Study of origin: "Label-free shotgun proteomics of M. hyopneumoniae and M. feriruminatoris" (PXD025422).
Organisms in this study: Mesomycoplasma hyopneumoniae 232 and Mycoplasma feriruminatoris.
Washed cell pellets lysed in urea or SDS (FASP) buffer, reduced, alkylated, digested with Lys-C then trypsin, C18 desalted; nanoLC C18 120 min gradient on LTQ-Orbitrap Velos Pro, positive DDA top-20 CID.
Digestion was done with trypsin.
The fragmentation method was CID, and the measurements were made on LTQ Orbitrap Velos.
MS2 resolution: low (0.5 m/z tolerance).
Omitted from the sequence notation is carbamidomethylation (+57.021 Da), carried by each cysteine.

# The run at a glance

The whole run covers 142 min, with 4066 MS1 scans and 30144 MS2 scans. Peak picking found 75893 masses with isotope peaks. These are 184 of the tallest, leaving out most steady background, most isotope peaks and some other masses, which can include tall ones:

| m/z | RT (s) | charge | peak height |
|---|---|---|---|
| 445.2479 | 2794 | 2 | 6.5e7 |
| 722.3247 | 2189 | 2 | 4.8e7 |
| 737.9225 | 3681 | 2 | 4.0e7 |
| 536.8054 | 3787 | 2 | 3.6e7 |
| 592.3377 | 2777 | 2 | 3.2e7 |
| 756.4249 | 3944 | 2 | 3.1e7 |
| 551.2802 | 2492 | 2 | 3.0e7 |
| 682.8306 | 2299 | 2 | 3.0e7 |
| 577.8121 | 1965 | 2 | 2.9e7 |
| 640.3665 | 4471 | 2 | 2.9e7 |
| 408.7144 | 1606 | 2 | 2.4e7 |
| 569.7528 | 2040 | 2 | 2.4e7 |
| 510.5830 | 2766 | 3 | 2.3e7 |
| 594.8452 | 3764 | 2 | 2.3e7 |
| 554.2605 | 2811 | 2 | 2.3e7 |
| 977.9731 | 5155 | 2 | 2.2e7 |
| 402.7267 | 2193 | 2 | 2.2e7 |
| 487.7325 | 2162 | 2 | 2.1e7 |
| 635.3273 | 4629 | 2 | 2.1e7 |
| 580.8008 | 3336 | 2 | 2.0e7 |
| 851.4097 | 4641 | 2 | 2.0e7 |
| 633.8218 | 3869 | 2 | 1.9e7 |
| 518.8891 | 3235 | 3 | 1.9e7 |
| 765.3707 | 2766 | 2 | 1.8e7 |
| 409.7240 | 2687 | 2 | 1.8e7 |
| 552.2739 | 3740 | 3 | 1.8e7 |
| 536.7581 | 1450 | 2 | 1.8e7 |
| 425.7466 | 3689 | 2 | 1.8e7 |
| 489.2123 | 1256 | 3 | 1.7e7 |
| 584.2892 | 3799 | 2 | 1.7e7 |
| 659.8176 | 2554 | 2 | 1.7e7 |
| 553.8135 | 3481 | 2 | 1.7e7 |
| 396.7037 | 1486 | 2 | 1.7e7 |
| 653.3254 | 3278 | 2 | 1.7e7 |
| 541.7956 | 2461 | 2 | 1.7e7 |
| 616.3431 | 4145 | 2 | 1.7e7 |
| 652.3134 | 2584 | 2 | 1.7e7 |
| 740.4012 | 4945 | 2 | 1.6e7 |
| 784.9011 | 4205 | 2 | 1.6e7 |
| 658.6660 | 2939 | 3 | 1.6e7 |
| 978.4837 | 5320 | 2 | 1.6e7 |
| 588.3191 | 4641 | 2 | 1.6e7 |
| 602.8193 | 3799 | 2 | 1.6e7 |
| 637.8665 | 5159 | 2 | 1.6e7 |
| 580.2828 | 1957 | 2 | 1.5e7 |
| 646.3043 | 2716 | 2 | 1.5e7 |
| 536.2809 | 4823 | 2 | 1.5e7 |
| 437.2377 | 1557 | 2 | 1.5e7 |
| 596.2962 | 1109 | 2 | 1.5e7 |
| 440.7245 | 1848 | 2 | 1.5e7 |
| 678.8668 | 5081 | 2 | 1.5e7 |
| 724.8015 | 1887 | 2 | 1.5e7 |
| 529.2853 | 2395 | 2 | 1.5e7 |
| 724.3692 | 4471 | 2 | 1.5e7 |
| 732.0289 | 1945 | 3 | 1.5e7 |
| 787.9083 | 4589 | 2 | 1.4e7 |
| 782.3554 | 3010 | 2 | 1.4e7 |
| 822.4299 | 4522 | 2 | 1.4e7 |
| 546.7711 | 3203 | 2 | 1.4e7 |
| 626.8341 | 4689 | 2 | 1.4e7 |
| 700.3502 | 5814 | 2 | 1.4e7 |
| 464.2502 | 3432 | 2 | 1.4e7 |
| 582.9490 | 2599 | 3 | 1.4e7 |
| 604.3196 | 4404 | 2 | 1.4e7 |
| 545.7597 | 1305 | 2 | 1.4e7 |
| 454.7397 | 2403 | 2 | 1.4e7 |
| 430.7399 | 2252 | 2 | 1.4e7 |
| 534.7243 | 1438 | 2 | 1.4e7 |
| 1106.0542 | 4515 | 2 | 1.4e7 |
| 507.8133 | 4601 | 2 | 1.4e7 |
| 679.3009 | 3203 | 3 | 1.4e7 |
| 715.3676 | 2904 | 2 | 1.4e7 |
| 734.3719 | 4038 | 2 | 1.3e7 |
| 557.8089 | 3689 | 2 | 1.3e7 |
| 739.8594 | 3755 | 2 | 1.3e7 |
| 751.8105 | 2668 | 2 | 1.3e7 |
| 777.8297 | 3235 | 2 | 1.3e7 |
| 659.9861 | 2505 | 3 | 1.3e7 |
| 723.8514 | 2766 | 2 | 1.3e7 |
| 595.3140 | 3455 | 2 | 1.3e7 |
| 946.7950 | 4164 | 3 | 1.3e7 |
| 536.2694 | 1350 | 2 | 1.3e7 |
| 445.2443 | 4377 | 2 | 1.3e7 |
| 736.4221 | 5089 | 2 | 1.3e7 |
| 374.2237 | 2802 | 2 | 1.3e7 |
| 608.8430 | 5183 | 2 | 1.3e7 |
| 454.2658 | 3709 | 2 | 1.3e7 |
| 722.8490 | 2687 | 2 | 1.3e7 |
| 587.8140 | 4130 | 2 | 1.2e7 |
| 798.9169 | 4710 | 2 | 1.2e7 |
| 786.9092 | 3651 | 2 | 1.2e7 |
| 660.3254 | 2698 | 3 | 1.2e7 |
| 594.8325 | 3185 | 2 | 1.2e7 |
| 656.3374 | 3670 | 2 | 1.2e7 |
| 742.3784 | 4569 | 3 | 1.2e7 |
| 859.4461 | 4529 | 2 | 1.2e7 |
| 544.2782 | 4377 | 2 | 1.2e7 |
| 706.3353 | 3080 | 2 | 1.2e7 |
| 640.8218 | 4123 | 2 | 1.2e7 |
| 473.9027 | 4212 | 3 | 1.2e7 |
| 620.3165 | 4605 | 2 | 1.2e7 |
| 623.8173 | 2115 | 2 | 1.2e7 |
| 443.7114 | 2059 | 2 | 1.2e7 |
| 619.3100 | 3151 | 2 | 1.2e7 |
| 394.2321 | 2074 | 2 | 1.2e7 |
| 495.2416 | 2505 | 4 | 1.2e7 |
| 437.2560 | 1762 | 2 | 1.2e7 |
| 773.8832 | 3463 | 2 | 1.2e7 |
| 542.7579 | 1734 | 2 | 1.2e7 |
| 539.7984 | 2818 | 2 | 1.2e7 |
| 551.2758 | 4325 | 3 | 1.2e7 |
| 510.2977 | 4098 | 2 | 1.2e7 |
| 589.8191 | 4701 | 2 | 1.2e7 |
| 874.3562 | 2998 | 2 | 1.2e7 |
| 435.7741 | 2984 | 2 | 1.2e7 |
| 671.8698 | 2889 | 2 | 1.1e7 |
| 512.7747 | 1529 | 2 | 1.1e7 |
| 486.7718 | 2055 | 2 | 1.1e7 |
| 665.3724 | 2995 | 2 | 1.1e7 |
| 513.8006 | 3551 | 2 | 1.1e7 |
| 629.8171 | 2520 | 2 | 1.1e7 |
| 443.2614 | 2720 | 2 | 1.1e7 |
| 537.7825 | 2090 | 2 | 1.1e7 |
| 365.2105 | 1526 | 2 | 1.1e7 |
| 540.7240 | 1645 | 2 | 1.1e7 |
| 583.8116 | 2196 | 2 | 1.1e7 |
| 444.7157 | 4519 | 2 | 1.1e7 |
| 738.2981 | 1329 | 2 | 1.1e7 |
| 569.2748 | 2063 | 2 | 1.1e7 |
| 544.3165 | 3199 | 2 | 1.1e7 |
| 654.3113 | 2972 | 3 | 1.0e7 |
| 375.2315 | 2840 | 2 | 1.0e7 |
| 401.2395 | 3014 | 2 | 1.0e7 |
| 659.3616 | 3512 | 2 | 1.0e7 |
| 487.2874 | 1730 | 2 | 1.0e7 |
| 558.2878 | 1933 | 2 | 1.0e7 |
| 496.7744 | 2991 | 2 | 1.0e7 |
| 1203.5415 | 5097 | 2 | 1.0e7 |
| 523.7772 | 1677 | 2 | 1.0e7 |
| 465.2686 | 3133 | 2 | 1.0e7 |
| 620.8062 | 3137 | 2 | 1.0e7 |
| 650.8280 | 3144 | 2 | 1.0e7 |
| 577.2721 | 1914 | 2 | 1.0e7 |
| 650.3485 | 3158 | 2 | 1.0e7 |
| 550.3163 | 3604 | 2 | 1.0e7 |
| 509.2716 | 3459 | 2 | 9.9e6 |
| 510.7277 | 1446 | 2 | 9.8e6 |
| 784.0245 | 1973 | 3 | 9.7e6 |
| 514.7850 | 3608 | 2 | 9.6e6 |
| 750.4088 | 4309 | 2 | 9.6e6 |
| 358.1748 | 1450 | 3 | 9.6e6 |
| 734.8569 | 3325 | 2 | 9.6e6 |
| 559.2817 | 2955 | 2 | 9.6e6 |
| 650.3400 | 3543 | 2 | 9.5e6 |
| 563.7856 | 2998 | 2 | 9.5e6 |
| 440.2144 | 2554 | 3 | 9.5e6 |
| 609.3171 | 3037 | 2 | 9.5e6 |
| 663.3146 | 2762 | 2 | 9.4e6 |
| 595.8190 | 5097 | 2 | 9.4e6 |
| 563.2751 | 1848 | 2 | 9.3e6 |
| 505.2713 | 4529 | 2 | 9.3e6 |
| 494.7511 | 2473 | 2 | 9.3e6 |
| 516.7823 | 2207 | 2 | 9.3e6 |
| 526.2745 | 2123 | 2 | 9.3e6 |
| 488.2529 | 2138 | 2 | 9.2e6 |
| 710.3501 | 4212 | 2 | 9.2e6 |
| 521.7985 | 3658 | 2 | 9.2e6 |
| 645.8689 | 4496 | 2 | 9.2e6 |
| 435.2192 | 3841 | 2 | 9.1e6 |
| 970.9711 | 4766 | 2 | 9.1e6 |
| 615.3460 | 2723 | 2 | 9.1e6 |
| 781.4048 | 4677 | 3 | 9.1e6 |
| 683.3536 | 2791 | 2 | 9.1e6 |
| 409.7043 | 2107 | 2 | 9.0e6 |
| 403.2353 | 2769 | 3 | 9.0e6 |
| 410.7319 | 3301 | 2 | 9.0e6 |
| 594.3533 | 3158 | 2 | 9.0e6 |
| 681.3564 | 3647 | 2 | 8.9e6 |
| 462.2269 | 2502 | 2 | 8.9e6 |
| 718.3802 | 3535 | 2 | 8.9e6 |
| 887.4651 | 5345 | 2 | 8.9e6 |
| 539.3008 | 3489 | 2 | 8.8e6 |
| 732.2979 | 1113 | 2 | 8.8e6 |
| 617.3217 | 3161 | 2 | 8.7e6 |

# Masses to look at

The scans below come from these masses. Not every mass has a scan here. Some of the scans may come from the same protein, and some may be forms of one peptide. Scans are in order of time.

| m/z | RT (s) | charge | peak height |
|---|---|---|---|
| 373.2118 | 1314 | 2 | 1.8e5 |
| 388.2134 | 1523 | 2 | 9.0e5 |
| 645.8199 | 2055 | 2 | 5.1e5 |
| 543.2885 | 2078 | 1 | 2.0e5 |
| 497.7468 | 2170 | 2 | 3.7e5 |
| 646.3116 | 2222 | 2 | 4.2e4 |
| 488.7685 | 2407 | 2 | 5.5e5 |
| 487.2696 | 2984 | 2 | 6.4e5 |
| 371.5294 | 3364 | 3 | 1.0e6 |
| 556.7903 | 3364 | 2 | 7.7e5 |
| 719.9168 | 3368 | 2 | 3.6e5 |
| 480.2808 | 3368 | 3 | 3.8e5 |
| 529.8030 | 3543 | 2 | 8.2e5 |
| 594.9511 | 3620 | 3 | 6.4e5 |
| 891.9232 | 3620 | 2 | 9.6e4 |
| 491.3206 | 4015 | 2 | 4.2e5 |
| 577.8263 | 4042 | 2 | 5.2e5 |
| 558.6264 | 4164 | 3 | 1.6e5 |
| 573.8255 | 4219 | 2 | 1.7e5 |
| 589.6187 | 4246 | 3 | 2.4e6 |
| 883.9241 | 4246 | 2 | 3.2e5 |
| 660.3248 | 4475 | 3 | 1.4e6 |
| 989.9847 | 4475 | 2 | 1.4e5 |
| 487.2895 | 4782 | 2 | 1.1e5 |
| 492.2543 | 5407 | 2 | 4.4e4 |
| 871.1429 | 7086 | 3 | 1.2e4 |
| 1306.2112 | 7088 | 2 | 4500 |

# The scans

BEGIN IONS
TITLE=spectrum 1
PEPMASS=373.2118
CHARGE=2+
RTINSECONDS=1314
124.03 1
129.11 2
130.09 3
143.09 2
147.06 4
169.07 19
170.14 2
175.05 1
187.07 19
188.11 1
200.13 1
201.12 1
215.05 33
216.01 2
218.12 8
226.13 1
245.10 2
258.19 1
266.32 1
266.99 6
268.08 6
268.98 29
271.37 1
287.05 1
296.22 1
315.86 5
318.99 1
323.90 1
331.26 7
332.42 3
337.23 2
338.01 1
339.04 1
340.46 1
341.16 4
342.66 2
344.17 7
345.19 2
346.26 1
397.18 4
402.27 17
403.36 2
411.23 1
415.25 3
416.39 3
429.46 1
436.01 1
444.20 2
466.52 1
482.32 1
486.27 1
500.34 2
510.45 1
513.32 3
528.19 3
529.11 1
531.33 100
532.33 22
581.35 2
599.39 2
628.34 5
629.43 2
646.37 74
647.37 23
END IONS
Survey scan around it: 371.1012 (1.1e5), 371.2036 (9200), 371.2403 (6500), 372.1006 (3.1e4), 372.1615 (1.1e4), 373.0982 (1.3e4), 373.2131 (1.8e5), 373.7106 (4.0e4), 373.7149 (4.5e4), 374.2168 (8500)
Peak identities:
  147.06 y1
  218.12 y2
  331.26 y3
  402.27 y4
  531.33 y5
  646.37 y6
  215.05 b2
  344.17 b3
  415.25 b4
  528.19 b5
  599.39 b6
  130.09 y1-NH3
  513.32 y5-H2O
  628.34 y6-H2O
  397.18 b4-H2O
  187.07 a2
  403.36 y4 M+1
  529.11 b5 M+1
  532.33 y5 M+1
  629.43 y6-H2O M+1
  647.37 y6 M+1
Peptide call: VDEAIAK (90%)
From: Small ribosomal subunit protein uS19 (rpsS, Q601L1, Mesomycoplasma hyopneumoniae)

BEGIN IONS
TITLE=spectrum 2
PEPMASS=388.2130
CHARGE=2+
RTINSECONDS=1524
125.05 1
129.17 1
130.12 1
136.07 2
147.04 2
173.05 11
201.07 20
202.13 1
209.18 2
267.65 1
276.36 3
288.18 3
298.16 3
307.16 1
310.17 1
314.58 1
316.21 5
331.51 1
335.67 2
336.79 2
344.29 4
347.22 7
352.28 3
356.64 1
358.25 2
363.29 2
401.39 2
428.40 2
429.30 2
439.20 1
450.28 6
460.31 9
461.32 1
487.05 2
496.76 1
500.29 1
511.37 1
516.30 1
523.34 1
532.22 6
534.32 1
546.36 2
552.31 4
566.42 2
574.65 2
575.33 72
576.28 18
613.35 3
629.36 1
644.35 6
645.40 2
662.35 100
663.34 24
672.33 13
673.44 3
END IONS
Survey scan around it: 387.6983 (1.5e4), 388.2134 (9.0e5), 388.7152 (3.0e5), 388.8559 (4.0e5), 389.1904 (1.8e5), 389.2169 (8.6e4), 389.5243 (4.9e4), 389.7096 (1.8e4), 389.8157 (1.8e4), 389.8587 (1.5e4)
Peak identities:
  147.04 y1
  347.22 y3
  460.31 y4
  575.33 y5
  662.35 y6
  201.07 b2
  316.21 b3
  429.30 b4
  644.35 y6-H2O
  298.16 b3-H2O
  173.05 a2
  461.32 y4 M+1
  576.28 y5 M+1
  663.34 y6 M+1
Peptide call: ISDLAEK (99%)
From: DNA-directed RNA polymerase subunit beta' (rpoC, Q5ZZS2, Mesomycoplasma hyopneumoniae)

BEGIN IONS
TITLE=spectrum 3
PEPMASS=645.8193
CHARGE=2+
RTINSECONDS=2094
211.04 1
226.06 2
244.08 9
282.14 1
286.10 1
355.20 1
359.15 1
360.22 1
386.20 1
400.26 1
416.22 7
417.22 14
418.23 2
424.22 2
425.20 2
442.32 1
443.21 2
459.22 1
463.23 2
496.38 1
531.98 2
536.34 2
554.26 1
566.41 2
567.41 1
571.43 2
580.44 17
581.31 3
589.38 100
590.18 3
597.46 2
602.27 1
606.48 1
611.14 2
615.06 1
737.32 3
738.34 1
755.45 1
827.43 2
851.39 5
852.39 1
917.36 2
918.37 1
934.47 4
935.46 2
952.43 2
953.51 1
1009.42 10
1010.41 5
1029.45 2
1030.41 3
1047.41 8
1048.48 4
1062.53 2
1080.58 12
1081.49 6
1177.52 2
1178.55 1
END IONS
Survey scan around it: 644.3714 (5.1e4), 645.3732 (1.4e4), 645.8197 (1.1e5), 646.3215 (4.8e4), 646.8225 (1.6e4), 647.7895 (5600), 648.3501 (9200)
Peak identities:
  244.08 y2
  851.39 y7
  1009.42 y9
  1080.58 y10
  1177.52 y11
  589.38 y11++
  1047.41 b10
  226.06 y2-H2O
  417.22 y7-H2O++
  934.47 y8-H2O
  580.44 y11-H2O++
  1030.41 b10-NH3
  852.39 y7 M+1
  1010.41 y9 M+1
  1048.48 b10 M+1
  1081.49 y10 M+1
  1178.55 y11 M+1
Peptide call: IPAGTNSNYEPK (99%)
From: DNA-directed RNA polymerase subunit beta' (rpoC, Q5ZZS2, Mesomycoplasma hyopneumoniae)

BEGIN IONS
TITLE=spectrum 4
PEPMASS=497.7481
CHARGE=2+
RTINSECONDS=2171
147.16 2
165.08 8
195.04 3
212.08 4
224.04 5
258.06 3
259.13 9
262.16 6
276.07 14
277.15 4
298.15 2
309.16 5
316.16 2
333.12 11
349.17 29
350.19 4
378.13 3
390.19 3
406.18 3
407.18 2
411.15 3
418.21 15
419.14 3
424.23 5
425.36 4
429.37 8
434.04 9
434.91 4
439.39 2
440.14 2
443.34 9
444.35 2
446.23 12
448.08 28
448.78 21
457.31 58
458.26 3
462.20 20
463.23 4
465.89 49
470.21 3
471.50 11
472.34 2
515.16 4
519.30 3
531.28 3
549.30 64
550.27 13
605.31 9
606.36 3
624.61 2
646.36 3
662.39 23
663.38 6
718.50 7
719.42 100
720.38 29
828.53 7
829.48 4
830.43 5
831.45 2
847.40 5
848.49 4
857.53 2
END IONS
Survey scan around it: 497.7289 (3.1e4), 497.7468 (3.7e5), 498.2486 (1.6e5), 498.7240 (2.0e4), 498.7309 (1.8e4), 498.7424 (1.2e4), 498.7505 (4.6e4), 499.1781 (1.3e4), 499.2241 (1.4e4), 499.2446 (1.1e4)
Peak identities:
  147.16 y1
  262.16 y2
  349.17 y3
  462.20 y4
  549.30 y5
  662.39 y6
  719.42 y7
  847.40 y8
  424.23 y8++
  276.07 b2
  333.12 b3
  446.23 b4
  646.36 b6
  531.28 y5-H2O
  258.06 b2-H2O
  259.13 b2-NH3
  316.16 b3-NH3
  515.16 b5-H2O
  418.21 a4
  350.19 y3 M+1
  463.23 y4 M+1
  550.27 y5 M+1
  663.38 y6 M+1
  720.38 y7 M+1
Peptide call: M[Oxidation]QGISISDK (99%)
From: DNA-directed RNA polymerase subunit beta' (rpoC, Q5ZZS2, Mesomycoplasma hyopneumoniae)

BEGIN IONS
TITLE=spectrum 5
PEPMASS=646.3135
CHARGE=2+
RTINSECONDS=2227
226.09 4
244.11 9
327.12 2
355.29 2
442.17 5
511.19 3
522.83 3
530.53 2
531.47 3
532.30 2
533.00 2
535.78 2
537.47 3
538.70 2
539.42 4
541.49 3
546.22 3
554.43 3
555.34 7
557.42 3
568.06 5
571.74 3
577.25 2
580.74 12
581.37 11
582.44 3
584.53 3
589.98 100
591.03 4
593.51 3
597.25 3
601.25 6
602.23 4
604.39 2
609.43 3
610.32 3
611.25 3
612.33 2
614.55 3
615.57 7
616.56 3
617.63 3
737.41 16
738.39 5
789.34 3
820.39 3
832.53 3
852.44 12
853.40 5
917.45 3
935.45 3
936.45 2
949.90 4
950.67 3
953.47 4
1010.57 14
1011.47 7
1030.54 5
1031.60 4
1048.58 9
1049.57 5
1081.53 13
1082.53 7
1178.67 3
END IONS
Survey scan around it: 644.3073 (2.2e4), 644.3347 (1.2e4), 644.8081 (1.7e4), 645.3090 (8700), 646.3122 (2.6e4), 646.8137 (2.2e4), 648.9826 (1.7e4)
Peak identities:
  244.11 y2
  737.41 y6
  852.44 y7
  953.47 y8
  1010.57 y9
  1081.53 y10
  1178.67 y11
  589.98 y11++
  555.34 b6
  1048.58 b10
  355.29 y3-H2O
  935.45 y8-H2O
  580.74 y11-H2O++
  1030.54 b10-H2O
  853.40 y7 M+1
  1011.47 y9 M+1
  1049.57 b10 M+1
  1082.53 y10 M+1
Peptide call: IPAGTN[Deamidated]SNYEPK (95%) or IPAGTNSN[Deamidated]YEPK (5%)
These differ only in where the modification sits.
From: DNA-directed RNA polymerase subunit beta' (rpoC, Q5ZZS2, Mesomycoplasma hyopneumoniae)

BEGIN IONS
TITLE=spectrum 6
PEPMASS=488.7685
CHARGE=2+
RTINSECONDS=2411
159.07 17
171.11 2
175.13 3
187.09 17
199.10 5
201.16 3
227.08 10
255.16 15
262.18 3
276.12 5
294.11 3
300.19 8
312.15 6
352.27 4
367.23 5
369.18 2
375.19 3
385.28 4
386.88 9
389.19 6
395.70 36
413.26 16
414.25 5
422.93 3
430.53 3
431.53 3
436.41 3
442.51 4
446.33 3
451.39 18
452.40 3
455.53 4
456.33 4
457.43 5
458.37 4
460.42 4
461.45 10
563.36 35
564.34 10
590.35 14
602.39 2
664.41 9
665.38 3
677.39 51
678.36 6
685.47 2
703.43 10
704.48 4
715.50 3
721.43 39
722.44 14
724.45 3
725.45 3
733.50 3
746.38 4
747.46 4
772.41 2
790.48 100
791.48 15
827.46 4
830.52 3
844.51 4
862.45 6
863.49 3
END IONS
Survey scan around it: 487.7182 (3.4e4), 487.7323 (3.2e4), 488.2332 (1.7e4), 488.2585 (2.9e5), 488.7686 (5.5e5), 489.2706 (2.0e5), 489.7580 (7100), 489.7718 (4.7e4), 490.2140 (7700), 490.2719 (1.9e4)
Peak identities:
  262.18 y2
  375.19 y3
  590.35 y5
  677.39 y6
  790.48 y7
  395.70 y7++
  187.09 b2
  300.19 b3
  602.39 b6
  715.50 b7
  830.52 b8
  772.41 y7-H2O
  386.88 y7-H2O++
  369.18 b4-H2O
  159.07 a2
  678.36 y6 M+1
  791.48 y7 M+1
Peptide call: SVISSQIDK (99%)
From: DNA-directed RNA polymerase subunit beta' (rpoC, Q5ZZS2, Mesomycoplasma hyopneumoniae)

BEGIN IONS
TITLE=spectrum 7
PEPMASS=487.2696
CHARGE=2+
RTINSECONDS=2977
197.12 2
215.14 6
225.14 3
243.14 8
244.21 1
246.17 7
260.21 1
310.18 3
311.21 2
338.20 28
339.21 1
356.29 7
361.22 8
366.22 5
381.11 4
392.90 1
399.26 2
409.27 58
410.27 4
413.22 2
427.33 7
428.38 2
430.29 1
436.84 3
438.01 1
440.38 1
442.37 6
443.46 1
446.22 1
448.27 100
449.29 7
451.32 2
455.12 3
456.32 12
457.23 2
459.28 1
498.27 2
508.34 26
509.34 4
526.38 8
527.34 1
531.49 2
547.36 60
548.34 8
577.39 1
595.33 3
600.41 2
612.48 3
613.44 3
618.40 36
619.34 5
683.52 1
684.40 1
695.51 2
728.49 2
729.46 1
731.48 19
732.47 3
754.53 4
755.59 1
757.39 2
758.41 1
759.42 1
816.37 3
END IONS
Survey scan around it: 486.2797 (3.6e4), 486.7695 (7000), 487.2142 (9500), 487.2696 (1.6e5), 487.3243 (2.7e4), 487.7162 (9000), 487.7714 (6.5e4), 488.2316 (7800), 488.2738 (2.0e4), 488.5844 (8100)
Peak identities:
  246.17 y2
  361.22 y3
  448.27 y4
  547.36 y5
  618.40 y6
  731.48 y7
  366.22 y7++
  243.14 b2
  356.29 b3
  427.33 b4
  526.38 b5
  613.44 b6
  728.49 b7
  225.14 b2-H2O
  338.20 b3-H2O
  409.27 b4-H2O
  508.34 b5-H2O
  595.33 b6-H2O
  215.14 a2
  410.27 b4-H2O M+1
  428.38 b4 M+1
  449.29 y4 M+1
  509.34 b5-H2O M+1
  527.34 b5 M+1
  548.34 y5 M+1
  619.34 y6 M+1
  732.47 y7 M+1
Peptide call: ELLAVSDAR (99%)
From: DNA-directed RNA polymerase subunit beta' (rpoC, Q5ZZS2, Mesomycoplasma hyopneumoniae)

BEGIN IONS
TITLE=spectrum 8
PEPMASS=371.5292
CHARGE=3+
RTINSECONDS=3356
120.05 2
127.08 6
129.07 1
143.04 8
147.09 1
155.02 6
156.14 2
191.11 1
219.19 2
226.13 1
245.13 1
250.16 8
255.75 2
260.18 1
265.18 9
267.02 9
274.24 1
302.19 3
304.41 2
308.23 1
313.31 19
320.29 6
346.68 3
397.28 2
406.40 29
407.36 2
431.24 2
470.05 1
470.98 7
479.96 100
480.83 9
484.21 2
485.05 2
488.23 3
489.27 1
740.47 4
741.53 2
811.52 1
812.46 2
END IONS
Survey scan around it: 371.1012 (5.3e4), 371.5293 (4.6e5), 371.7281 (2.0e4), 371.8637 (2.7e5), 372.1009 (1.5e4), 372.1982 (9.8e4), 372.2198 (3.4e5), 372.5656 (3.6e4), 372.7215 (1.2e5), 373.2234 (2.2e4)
Peak identities:
  255.75 y4++
  313.31 y5++
  740.47 y6
  406.40 y7++
  479.96 y8++
  320.29 y8+++
  155.02 b2
  302.19 b3
  488.23 b5
  397.28 y7-H2O++
  265.18 y7-H2O+++
  470.98 y8-H2O++
  127.08 a2
  120.05 immonium F
  741.53 y6 M+1
Peptide call: GPFADDHLLK (99%)
From: Small ribosomal subunit protein uS19 (rpsS, Q601L1, Mesomycoplasma hyopneumoniae)

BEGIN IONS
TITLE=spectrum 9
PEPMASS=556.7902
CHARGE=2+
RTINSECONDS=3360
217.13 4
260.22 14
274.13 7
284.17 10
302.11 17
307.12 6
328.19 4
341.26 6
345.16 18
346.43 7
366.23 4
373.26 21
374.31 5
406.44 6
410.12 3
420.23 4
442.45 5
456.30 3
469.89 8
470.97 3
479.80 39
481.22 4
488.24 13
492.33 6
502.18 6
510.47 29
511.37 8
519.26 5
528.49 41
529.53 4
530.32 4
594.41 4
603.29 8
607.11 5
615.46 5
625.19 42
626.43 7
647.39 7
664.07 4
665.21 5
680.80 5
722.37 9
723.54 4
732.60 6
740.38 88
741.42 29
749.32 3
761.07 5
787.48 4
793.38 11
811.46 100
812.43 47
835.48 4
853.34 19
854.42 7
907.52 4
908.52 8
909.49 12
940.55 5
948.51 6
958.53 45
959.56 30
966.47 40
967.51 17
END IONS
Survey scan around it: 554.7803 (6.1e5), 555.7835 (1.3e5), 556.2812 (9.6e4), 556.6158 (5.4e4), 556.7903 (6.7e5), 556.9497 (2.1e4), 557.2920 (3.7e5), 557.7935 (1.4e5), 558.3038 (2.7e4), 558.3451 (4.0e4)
The same neutral mass as scan 8, at another charge and at about the same time. The peaks in common include that scan's b3, b5, y6 and y8++.
Peak identities:
  260.22 y2
  510.47 y4
  625.19 y5
  740.38 y6
  811.46 y7
  958.53 y8
  479.80 y8++
  528.49 y9++
  302.11 b3
  488.24 b5
  603.29 b6
  853.34 b8
  966.47 b9
  492.33 y4-H2O
  793.38 y7-H2O
  940.55 y8-H2O
  284.17 b3-H2O
  835.48 b8-H2O
  948.51 b9-H2O
  274.13 a3
  345.16 a4
  373.26 y3 or b4
  722.37 y6-H2O or b7-H2O
  511.37 y4 M+1
  741.42 y6 M+1
  812.43 y7 M+1
  854.42 b8 M+1
  959.56 y8 M+1
  967.51 b9 M+1
Peptide call: GPFADDHLLK (99%)
From: Small ribosomal subunit protein uS19 (rpsS, Q601L1, Mesomycoplasma hyopneumoniae)

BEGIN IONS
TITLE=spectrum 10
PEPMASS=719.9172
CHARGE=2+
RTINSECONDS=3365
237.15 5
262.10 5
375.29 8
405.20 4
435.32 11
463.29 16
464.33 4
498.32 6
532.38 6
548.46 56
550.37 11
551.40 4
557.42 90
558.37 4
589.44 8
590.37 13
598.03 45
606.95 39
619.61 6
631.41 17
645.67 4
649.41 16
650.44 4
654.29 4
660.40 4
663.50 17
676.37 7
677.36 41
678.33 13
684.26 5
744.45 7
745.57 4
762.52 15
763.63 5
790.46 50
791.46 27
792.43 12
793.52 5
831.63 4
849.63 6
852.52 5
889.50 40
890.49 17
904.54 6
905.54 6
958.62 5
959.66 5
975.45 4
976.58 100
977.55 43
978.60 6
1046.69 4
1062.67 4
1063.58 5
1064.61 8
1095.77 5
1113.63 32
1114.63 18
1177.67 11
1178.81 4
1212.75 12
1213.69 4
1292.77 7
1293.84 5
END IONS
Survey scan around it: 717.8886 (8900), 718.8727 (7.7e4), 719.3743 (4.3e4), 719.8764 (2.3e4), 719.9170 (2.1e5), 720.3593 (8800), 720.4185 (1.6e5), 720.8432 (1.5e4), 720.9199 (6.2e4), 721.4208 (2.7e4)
Relative to scan 6, the neutral mass is about 462.30 Da heavier. The peaks in common include that scan's y2, y3, y5, y6 and y7. Moved by the same mass: scan 6's b2 to 649.41 (b6 here), b3 to 762.52 (b7 here), b6 to 1064.61 (b10 here), b7 to 1177.67 (b11 here), b8 to 1292.77 (b12 here).
Peak identities:
  262.10 y2
  375.29 y3
  590.37 y5
  677.36 y6
  790.46 y7
  889.50 y8
  976.58 y9
  1113.63 y10
  557.42 y10++
  1212.75 y11
  606.95 y11++
  663.50 y12++
  463.29 b4
  550.37 b5
  649.41 b6
  762.52 b7
  849.63 b8
  1064.61 b10
  1177.67 b11
  1292.77 b12
  660.40 y6-NH3
  958.62 y9-H2O
  548.46 y10-H2O++
  598.03 y11-H2O++
  532.38 b5-H2O
  631.41 b6-H2O
  744.45 b7-H2O
  831.63 b8-H2O
  1046.69 b10-H2O
  435.32 a4
  464.33 b4 M+1
  551.40 b5 M+1
  650.44 b6 M+1
  678.33 y6 M+1
  745.57 b7-H2O M+1
  763.63 b7 M+1
  791.46 y7 M+1
  890.49 y8 M+1
  977.55 y9 M+1
  1114.63 y10 M+1
  1178.81 b11 M+1
  1213.69 y11 M+1
  1293.84 b12 M+1
Peptide call: ILVHSVISSQIDK (99%)
From: DNA-directed RNA polymerase subunit beta' (rpoC, Q5ZZS2, Mesomycoplasma hyopneumoniae)

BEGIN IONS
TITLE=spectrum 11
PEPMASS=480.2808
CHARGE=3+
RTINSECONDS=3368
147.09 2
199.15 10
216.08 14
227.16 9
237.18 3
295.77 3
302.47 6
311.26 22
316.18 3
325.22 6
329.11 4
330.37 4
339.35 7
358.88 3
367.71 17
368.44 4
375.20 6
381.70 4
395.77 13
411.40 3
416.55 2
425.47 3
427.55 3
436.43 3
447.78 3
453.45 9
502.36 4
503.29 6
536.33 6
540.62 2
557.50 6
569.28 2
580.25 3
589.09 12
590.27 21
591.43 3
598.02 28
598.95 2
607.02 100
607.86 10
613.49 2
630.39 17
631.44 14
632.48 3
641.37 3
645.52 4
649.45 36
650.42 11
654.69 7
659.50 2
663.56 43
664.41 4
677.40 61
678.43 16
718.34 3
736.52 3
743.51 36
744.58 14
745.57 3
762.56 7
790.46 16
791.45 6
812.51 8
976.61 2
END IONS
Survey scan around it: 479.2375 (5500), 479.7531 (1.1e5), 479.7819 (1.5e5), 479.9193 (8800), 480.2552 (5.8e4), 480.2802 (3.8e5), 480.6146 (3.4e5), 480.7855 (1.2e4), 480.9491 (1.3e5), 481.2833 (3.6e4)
The same neutral mass as scan 10, in a different charge state and at about the same time. Shared peaks include scan 10's y3, y5, y6, y7, y9, y10++, y11++ and y12++.
Peak identities:
  147.09 y1
  375.20 y3
  503.29 y4
  590.27 y5
  677.40 y6
  339.35 y6++
  790.46 y7
  395.77 y7++
  976.61 y9
  557.50 y10++
  607.02 y11++
  663.56 y12++
  227.16 b2
  649.45 b6
  325.22 b6++
  762.56 b7
  425.47 b8++
  598.02 y11-H2O++
  199.15 a2
  591.43 y5 M+1
  650.42 b6 M+1
  678.43 y6 M+1
  791.45 y7 M+1
Peptide call: ILVHSVISSQIDK (99%)
From: DNA-directed RNA polymerase subunit beta' (rpoC, Q5ZZS2, Mesomycoplasma hyopneumoniae)

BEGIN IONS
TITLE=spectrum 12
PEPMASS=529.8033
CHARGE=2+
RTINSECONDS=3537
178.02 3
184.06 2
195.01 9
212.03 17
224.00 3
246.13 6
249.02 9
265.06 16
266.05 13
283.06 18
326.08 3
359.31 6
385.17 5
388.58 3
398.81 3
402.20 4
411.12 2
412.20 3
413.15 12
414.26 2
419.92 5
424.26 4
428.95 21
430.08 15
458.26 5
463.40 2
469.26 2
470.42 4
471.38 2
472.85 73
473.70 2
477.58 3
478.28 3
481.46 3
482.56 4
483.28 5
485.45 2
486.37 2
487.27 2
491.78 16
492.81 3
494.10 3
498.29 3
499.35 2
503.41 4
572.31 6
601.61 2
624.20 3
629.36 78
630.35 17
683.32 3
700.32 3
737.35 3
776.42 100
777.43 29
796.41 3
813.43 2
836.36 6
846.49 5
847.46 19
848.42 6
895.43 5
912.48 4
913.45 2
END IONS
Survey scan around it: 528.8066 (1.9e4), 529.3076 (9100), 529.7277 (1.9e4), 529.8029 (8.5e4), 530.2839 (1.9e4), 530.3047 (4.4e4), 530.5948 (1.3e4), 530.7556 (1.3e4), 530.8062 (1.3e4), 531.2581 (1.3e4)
Peak identities:
  246.13 y2
  359.31 y3
  458.26 y4
  572.31 y5
  629.36 y6
  776.42 y7
  847.46 y8
  424.26 y8++
  472.85 y9++
  212.03 b2
  283.06 b3
  487.27 b5
  700.32 b7
  813.43 b8
  912.48 b9
  195.01 b2-NH3
  265.06 b3-H2O
  412.20 b4-H2O
  413.15 b4-NH3
  469.26 b5-H2O
  683.32 b7-NH3
  796.41 b8-NH3
  895.43 b9-NH3
  184.06 a2
  402.20 a4
  414.26 b4-NH3 M+1
  630.35 y6 M+1
  777.43 y7 M+1
  848.42 y8 M+1
  913.45 b9 M+1
Peptide call: NPAFGNVIVK (99%)
From: DNA-directed RNA polymerase subunit beta' (rpoC, Q5ZZS2, Mesomycoplasma hyopneumoniae)

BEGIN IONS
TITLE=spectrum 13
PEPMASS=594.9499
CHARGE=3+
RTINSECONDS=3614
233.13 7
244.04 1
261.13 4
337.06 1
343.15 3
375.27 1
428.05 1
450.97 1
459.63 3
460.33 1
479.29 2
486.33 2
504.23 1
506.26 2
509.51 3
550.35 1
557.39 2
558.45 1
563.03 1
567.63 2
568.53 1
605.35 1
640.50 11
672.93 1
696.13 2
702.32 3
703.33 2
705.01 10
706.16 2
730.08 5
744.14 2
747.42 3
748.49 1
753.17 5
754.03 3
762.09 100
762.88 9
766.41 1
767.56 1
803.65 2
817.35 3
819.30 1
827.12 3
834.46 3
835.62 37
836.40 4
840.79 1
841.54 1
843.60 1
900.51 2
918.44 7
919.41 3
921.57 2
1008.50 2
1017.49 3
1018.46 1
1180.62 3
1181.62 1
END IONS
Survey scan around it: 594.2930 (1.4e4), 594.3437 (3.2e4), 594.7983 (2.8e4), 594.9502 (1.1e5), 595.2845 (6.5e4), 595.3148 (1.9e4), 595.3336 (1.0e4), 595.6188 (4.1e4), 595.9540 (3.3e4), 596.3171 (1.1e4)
Peak identities:
  702.32 y6
  817.35 y7
  918.44 y8
  459.63 y8++
  1017.49 y9
  509.51 y9++
  1180.62 y10
  640.50 y11++
  705.01 y12++
  762.09 y13++
  835.62 y14++
  557.39 y14+++
  261.13 b2
  233.13 a2
  919.41 y8 M+1
  1018.46 y9 M+1
  1181.62 y10 M+1
Peptide call: IFNEVYVTDDM[Oxidation]VGHK (99%)
From: Small ribosomal subunit protein uS19 (rpsS, Q601L1, Mesomycoplasma hyopneumoniae)

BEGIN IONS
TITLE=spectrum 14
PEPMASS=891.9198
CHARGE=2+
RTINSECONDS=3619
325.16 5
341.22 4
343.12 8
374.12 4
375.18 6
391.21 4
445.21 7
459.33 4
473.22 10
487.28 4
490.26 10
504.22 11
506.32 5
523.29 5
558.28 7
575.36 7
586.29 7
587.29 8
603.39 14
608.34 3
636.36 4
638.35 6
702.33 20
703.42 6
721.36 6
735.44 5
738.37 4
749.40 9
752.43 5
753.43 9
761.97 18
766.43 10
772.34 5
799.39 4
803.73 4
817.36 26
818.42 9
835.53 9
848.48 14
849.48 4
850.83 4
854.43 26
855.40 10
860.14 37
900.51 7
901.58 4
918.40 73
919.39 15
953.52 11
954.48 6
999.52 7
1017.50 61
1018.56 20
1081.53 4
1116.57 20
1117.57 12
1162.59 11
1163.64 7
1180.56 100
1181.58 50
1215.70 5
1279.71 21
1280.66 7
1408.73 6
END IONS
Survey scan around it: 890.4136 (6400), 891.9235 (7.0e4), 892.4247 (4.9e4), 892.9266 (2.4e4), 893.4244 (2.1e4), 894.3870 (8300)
Same neutral mass as scan 13, in a different charge state and at about the same time. Recurring here: scan 13's y6, y7, y8, y9, y10, y13++ and y14++.
Peak identities:
  341.22 y3
  587.29 y5
  702.33 y6
  817.36 y7
  918.40 y8
  1017.50 y9
  1180.56 y10
  1279.71 y11
  1408.73 y12
  761.97 y13++
  835.53 y14++
  375.18 b3
  504.22 b4
  603.39 b5
  766.43 b6
  1081.53 b9
  799.39 y7-H2O
  900.51 y8-H2O
  999.52 y9-H2O
  1162.59 y10-H2O
  487.28 b4-NH3
  586.29 b5-NH3
  749.40 b6-NH3
  848.48 b7-NH3
  575.36 a5
  738.37 a6
  703.42 y6 M+1
  818.42 y7 M+1
  849.48 b7-NH3 M+1
  901.58 y8-H2O M+1
  919.39 y8 M+1
  1018.56 y9 M+1
  1163.64 y10-H2O M+1
  1181.58 y10 M+1
  1280.66 y11 M+1
Peptide call: IFNEVYVTDDM[Oxidation]VGHK (99%)
From: Small ribosomal subunit protein uS19 (rpsS, Q601L1, Mesomycoplasma hyopneumoniae)

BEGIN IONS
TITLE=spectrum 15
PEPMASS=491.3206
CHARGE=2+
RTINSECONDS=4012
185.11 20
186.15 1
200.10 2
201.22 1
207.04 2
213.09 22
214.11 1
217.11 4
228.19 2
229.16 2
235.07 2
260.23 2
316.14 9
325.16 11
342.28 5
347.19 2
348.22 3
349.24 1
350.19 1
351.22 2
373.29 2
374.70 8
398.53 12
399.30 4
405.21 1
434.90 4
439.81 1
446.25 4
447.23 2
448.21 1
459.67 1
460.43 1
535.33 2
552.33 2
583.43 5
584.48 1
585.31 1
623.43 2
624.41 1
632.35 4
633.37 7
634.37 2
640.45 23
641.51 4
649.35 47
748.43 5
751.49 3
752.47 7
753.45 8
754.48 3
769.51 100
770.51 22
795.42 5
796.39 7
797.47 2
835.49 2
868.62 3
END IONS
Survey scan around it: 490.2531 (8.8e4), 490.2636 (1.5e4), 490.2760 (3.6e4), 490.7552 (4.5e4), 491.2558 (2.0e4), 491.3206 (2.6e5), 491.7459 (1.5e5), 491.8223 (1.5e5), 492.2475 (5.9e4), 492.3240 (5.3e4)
Peak identities:
  583.43 y5
  640.45 y6
  769.51 y7
  868.62 y8
  434.90 y8++
  213.09 b2
  342.28 b3
  751.49 y7-H2O
  752.47 y7-NH3
  325.16 b3-NH3
  185.11 a2
  584.48 y5 M+1
  641.51 y6 M+1
  770.51 y7 M+1
Peptide call: LVEGPIILK (99%)
From: DNA-directed RNA polymerase subunit beta' (rpoC, Q5ZZS2, Mesomycoplasma hyopneumoniae)

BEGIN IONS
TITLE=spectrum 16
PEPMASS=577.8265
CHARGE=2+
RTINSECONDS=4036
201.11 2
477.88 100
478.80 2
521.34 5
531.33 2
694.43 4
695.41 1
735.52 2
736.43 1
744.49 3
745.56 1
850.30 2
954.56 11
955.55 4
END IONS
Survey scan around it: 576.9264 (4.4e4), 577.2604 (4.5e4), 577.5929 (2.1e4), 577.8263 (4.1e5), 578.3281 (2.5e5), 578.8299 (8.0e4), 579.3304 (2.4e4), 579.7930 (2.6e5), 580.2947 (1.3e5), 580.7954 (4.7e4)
Peak identities:
  694.43 y6
  954.56 y8
  477.88 y8++
  521.34 y9++
  201.11 b2
  695.41 y6 M+1
  955.55 y8 M+1
Peptide call: ISPYYGIITK (90%)
From: DNA-directed RNA polymerase subunit beta' (rpoC, Q5ZZS2, Mesomycoplasma hyopneumoniae)

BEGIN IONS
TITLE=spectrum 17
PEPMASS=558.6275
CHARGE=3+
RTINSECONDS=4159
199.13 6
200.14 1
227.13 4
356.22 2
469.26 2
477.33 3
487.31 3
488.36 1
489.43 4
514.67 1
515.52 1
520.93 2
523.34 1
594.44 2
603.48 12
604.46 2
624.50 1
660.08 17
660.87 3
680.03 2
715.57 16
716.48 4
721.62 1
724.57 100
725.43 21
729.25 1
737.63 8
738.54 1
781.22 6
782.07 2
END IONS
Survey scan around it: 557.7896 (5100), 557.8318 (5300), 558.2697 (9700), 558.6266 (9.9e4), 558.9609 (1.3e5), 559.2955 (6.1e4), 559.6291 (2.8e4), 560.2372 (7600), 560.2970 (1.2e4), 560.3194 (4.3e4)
Peak identities:
  487.31 y4
  489.43 y8++
  603.48 y10++
  660.08 y11++
  724.57 y12++
  781.22 y13++
  227.13 b2
  356.22 b3
  715.57 y12-H2O++
  199.13 a2
  488.36 y4 M+1
Peptide call: LIELIDSHEHPWGK (99%)
From: DNA-directed RNA polymerase subunit beta' (rpoC, Q5ZZS2, Mesomycoplasma hyopneumoniae)

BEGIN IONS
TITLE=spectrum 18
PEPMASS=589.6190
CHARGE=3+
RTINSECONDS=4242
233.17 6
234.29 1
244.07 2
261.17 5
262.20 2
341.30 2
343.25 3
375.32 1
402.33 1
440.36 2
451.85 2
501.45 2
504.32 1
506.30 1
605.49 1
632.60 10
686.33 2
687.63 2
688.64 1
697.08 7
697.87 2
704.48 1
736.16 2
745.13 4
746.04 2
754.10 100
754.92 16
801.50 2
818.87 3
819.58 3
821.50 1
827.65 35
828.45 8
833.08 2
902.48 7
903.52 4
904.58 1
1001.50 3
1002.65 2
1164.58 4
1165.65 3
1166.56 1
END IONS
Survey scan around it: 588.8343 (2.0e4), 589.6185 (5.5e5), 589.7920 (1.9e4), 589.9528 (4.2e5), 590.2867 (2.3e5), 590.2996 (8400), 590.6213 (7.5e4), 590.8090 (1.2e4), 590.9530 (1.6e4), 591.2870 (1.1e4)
Relative to scan 14, the neutral mass is about 15.99 Da lighter. Recurring here: that scan's b4. Shifted by that mass: scan 14's y6 to 686.33, y7 to 801.50, y8 to 902.48, y9 to 1001.50, y10 to 1164.58.
Peak identities:
  686.33 y6
  801.50 y7
  902.48 y8
  451.85 y8++
  1001.50 y9
  1164.58 y10
  632.60 y11++
  697.08 y12++
  754.10 y13++
  827.65 y14++
  261.17 b2
  504.32 b4
  233.17 a2
  903.52 y8 M+1
  1002.65 y9 M+1
  1165.65 y10 M+1
Peptide call: IFNEVYVTDDMVGHK (99%)
From: Small ribosomal subunit protein uS19 (rpsS, Q601L1, Mesomycoplasma hyopneumoniae)

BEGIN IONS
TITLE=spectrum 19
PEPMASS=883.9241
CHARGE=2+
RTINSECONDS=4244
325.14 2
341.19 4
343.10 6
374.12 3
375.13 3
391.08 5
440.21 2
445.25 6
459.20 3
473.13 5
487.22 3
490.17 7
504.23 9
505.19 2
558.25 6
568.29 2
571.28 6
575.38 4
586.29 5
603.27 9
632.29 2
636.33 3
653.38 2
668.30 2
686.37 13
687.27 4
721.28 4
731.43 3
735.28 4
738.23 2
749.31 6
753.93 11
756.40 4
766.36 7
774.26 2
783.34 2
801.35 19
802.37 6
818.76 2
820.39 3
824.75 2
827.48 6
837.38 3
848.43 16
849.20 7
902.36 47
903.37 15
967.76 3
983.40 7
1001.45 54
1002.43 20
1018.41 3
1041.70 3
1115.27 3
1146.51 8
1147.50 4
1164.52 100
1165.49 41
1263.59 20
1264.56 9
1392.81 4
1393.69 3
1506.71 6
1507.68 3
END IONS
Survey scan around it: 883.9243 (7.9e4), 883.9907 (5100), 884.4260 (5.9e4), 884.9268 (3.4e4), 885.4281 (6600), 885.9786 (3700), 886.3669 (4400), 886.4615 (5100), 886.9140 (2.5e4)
Same neutral mass as scan 18, in a different charge state and at about the same time. Recurring here: that scan's y6, y7, y8, y9, y10, y11++, y13++ and y14++.
Peak identities:
  341.19 y3
  440.21 y4
  571.28 y5
  686.37 y6
  801.35 y7
  902.36 y8
  1001.45 y9
  1164.52 y10
  1263.59 y11
  632.29 y11++
  1506.71 y13
  753.93 y13++
  827.48 y14++
  375.13 b3
  504.23 b4
  603.27 b5
  766.36 b6
  668.30 y6-H2O
  783.34 y7-H2O
  983.40 y9-H2O
  1146.51 y10-H2O
  487.22 b4-NH3
  586.29 b5-NH3
  749.31 b6-NH3
  848.43 b7-NH3
  575.38 a5
  837.38 a7
  505.19 b4 M+1
  687.27 y6 M+1
  802.37 y7 M+1
  903.37 y8 M+1
  1002.43 y9 M+1
  1165.49 y10 M+1
  1264.56 y11 M+1
  1507.68 y13 M+1
Peptide call: IFNEVYVTDDMVGHK (99%)
From: Small ribosomal subunit protein uS19 (rpsS, Q601L1, Mesomycoplasma hyopneumoniae)

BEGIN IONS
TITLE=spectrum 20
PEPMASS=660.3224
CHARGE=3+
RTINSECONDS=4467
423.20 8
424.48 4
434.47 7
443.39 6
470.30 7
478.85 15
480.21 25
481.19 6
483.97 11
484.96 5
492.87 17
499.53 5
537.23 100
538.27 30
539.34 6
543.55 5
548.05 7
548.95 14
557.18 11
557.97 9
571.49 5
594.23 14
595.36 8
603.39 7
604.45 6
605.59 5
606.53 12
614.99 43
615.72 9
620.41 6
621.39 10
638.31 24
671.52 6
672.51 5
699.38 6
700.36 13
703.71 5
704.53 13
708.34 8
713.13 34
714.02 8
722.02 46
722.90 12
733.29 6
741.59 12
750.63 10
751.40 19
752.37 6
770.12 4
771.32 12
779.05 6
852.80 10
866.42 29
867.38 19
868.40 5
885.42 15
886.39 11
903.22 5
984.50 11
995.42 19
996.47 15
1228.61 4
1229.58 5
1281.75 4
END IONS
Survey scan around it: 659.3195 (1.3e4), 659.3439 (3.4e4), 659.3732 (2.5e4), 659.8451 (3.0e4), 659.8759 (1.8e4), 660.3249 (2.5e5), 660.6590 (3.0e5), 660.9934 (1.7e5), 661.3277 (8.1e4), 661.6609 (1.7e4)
Peak identities:
  423.20 y3
  480.21 y4
  537.23 y5
  638.31 y6
  751.40 y7
  866.42 y8
  995.42 y9
  700.36 b7
  771.32 b8
  885.42 b9
  443.39 b9++
  984.50 b10
  492.87 b10++
  557.18 b11++
  1228.61 b12
  614.99 b12++
  671.52 b13++
  722.02 b14++
  750.63 b15++
  779.05 b16++
  852.80 b17++
  733.29 y7-H2O
  483.97 b10-H2O++
  713.13 b14-H2O++
  481.19 y4 M+1
  538.27 y5 M+1
  752.37 y7 M+1
  867.38 y8 M+1
  886.39 b9 M+1
Peptide call: TFHTGGVANVEDITGGFTR (99%)
From: DNA-directed RNA polymerase subunit beta' (rpoC, Q5ZZS2, Mesomycoplasma hyopneumoniae)

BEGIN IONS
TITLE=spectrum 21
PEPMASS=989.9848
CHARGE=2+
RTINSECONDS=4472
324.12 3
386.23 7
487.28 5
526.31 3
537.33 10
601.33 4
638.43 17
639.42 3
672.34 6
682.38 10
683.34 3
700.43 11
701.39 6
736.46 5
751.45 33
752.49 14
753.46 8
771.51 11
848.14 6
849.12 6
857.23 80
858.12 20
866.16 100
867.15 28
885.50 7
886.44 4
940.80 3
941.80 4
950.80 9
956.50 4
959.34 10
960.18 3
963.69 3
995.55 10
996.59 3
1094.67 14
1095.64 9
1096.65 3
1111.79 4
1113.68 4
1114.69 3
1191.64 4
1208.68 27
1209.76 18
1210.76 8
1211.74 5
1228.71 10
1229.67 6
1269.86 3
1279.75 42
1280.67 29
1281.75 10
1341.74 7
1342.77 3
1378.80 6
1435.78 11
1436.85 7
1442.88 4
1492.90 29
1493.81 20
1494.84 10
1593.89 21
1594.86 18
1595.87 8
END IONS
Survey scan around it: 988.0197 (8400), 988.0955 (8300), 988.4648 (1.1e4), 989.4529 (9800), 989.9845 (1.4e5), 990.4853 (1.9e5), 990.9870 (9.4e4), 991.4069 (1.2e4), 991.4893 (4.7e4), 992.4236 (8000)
Same neutral mass as scan 20, in a different charge state and at about the same time. Shared peaks include that scan's b7, b8, b9, b12, y5, y6, y7 and y9.
Peak identities:
  537.33 y5
  638.43 y6
  751.45 y7
  995.55 y9
  1094.67 y10
  1208.68 y11
  1279.75 y12
  1378.80 y13
  1435.78 y14
  1492.90 y15
  1593.89 y16
  866.16 y17++
  386.23 b3
  487.28 b4
  601.33 b6
  700.43 b7
  771.51 b8
  885.50 b9
  1113.68 b11
  1228.71 b12
  1341.74 b13
  1442.88 b14
  1191.64 y11-NH3
  857.23 y17-H2O++
  526.31 b5-H2O
  682.38 b7-H2O
  672.34 a7
  956.50 a10
  639.42 y6 M+1
  683.34 b7-H2O M+1
  701.39 b7 M+1
  752.49 y7 M+1
  886.44 b9 M+1
  996.59 y9 M+1
  1114.69 b11 M+1
  1209.76 y11 M+1
  1229.67 b12 M+1
  1280.67 y12 M+1
  1342.77 b13 M+1
  1436.85 y14 M+1
  1493.81 y15 M+1
  1594.86 y16 M+1
Peptide call: TFHTGGVANVEDITGGFTR (99%)
From: DNA-directed RNA polymerase subunit beta' (rpoC, Q5ZZS2, Mesomycoplasma hyopneumoniae)

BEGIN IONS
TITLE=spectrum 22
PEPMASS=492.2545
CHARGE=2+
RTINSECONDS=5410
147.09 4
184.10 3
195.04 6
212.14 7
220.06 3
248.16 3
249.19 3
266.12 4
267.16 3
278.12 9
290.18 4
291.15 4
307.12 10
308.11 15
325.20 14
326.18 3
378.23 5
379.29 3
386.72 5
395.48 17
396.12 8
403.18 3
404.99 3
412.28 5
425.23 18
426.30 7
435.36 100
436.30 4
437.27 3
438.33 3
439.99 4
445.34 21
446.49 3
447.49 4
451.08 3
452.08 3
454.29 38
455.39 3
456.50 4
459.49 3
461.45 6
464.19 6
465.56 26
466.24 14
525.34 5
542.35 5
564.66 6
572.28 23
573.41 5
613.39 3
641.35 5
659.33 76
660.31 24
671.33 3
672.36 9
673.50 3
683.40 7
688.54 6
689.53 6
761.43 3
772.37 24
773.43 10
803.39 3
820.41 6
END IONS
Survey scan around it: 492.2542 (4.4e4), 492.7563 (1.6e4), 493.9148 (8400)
Peak identities:
  147.09 y1
  278.12 y2
  425.23 y3
  572.28 y4
  659.33 y5
  772.37 y6
  435.36 y7++
  212.14 b2
  325.20 b3
  412.28 b4
  641.35 y5-H2O
  195.04 b2-NH3
  307.12 b3-H2O
  308.11 b3-NH3
  542.35 b5-NH3
  820.41 b7-NH3
  184.10 a2
  426.30 y3 M+1
  573.41 y4 M+1
  660.31 y5 M+1
  773.43 y6 M+1
Peptide call: NPLSFFMK (99%)
From: DNA-directed RNA polymerase subunit beta' (rpoC, Q5ZZS2, Mesomycoplasma hyopneumoniae)

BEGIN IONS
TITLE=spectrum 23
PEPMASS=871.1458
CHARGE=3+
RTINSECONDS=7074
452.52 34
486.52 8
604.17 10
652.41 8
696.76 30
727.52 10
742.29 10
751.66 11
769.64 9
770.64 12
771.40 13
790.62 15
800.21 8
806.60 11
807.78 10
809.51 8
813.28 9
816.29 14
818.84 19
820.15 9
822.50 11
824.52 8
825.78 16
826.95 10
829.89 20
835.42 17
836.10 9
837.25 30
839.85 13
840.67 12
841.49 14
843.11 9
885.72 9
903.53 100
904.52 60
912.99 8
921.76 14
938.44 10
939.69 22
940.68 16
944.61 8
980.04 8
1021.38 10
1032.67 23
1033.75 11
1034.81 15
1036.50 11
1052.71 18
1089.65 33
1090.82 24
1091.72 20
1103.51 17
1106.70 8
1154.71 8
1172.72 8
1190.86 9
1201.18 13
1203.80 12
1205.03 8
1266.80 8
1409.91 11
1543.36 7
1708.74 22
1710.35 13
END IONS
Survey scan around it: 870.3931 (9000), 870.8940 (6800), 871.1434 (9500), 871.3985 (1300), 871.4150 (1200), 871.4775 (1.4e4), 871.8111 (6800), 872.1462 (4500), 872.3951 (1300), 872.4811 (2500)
Peak identities:
  806.60 y7
  903.53 y8
  452.52 y8++
  1032.67 y9
  1089.65 y10
  837.25 y16++
  769.64 b8
  939.69 b10
  1052.71 b11
  1409.91 b15
  790.62 b17++
  1103.51 b23++
  652.41 b7-H2O
  1106.70 b12-NH3
  696.76 b15-H2O++
  904.52 y8 M+1
  940.68 b10 M+1
  1033.75 y9 M+1
  1090.82 y10 M+1
Peptide call: LVSIGEAVGIIAAQSIGEPGTQLTMR (90%)
From: DNA-directed RNA polymerase subunit beta' (rpoC, Q5ZZS2, Mesomycoplasma hyopneumoniae)

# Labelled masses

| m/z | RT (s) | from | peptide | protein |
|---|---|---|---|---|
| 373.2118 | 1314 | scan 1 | VDEAIAK | rpsS |
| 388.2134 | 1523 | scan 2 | ISDLAEK | rpoC |
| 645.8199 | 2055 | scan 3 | IPAGTNSNYEPK | rpoC |
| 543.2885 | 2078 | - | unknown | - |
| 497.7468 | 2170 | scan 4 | M[Oxidation]QGISISDK | rpoC |
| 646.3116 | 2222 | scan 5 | IPAGTN[Deamidated]SNYEPK (site uncertain) | rpoC |
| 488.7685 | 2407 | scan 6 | SVISSQIDK | rpoC |
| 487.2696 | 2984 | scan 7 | ELLAVSDAR | rpoC |
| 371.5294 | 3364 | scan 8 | GPFADDHLLK | rpsS |
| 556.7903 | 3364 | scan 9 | GPFADDHLLK | rpsS |
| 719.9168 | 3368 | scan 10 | ILVHSVISSQIDK | rpoC |
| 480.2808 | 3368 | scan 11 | ILVHSVISSQIDK | rpoC |
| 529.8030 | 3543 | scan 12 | NPAFGNVIVK | rpoC |
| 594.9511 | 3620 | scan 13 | IFNEVYVTDDM[Oxidation]VGHK | rpsS |
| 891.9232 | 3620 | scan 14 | IFNEVYVTDDM[Oxidation]VGHK | rpsS |
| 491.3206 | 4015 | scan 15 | LVEGPIILK | rpoC |
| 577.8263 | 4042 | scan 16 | ISPYYGIITK | rpoC |
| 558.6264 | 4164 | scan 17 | LIELIDSHEHPWGK | rpoC |
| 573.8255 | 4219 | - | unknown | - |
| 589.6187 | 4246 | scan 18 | IFNEVYVTDDMVGHK | rpsS |
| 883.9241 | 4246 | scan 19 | IFNEVYVTDDMVGHK | rpsS |
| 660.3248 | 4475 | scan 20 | TFHTGGVANVEDITGGFTR | rpoC |
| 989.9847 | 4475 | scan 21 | TFHTGGVANVEDITGGFTR | rpoC |
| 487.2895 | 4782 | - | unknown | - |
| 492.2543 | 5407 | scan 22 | NPLSFFMK | rpoC |
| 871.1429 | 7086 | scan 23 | LVSIGEAVGIIAAQSIGEPGTQLTMR | rpoC |
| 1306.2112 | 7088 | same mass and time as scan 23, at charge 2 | LVSIGEAVGIIAAQSIGEPGTQLTMR | rpoC |

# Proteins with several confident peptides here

- Scans 1, 8, 9, 13, 14, 18 and 19: 3 peptides of Small ribosomal subunit protein uS19 (rpsS, Q601L1, Mesomycoplasma hyopneumoniae). These scans cover residues 8-17, 19-25 and 56-70 of its 90 residues.
- Scans 2, 3, 4, 5, 6, 7, 10, 11, 12, 15, 16, 17, 20, 21, 22 and 23: 13 peptides of DNA-directed RNA polymerase subunit beta' (rpoC, Q5ZZS2, Mesomycoplasma hyopneumoniae). These scans cover residues 1112-1170, 1174-1190, 1237-1254, 1270-1278, 1325-1334, 1358-1370, 1384-1395 and 1402-1409 of its 1412 residues.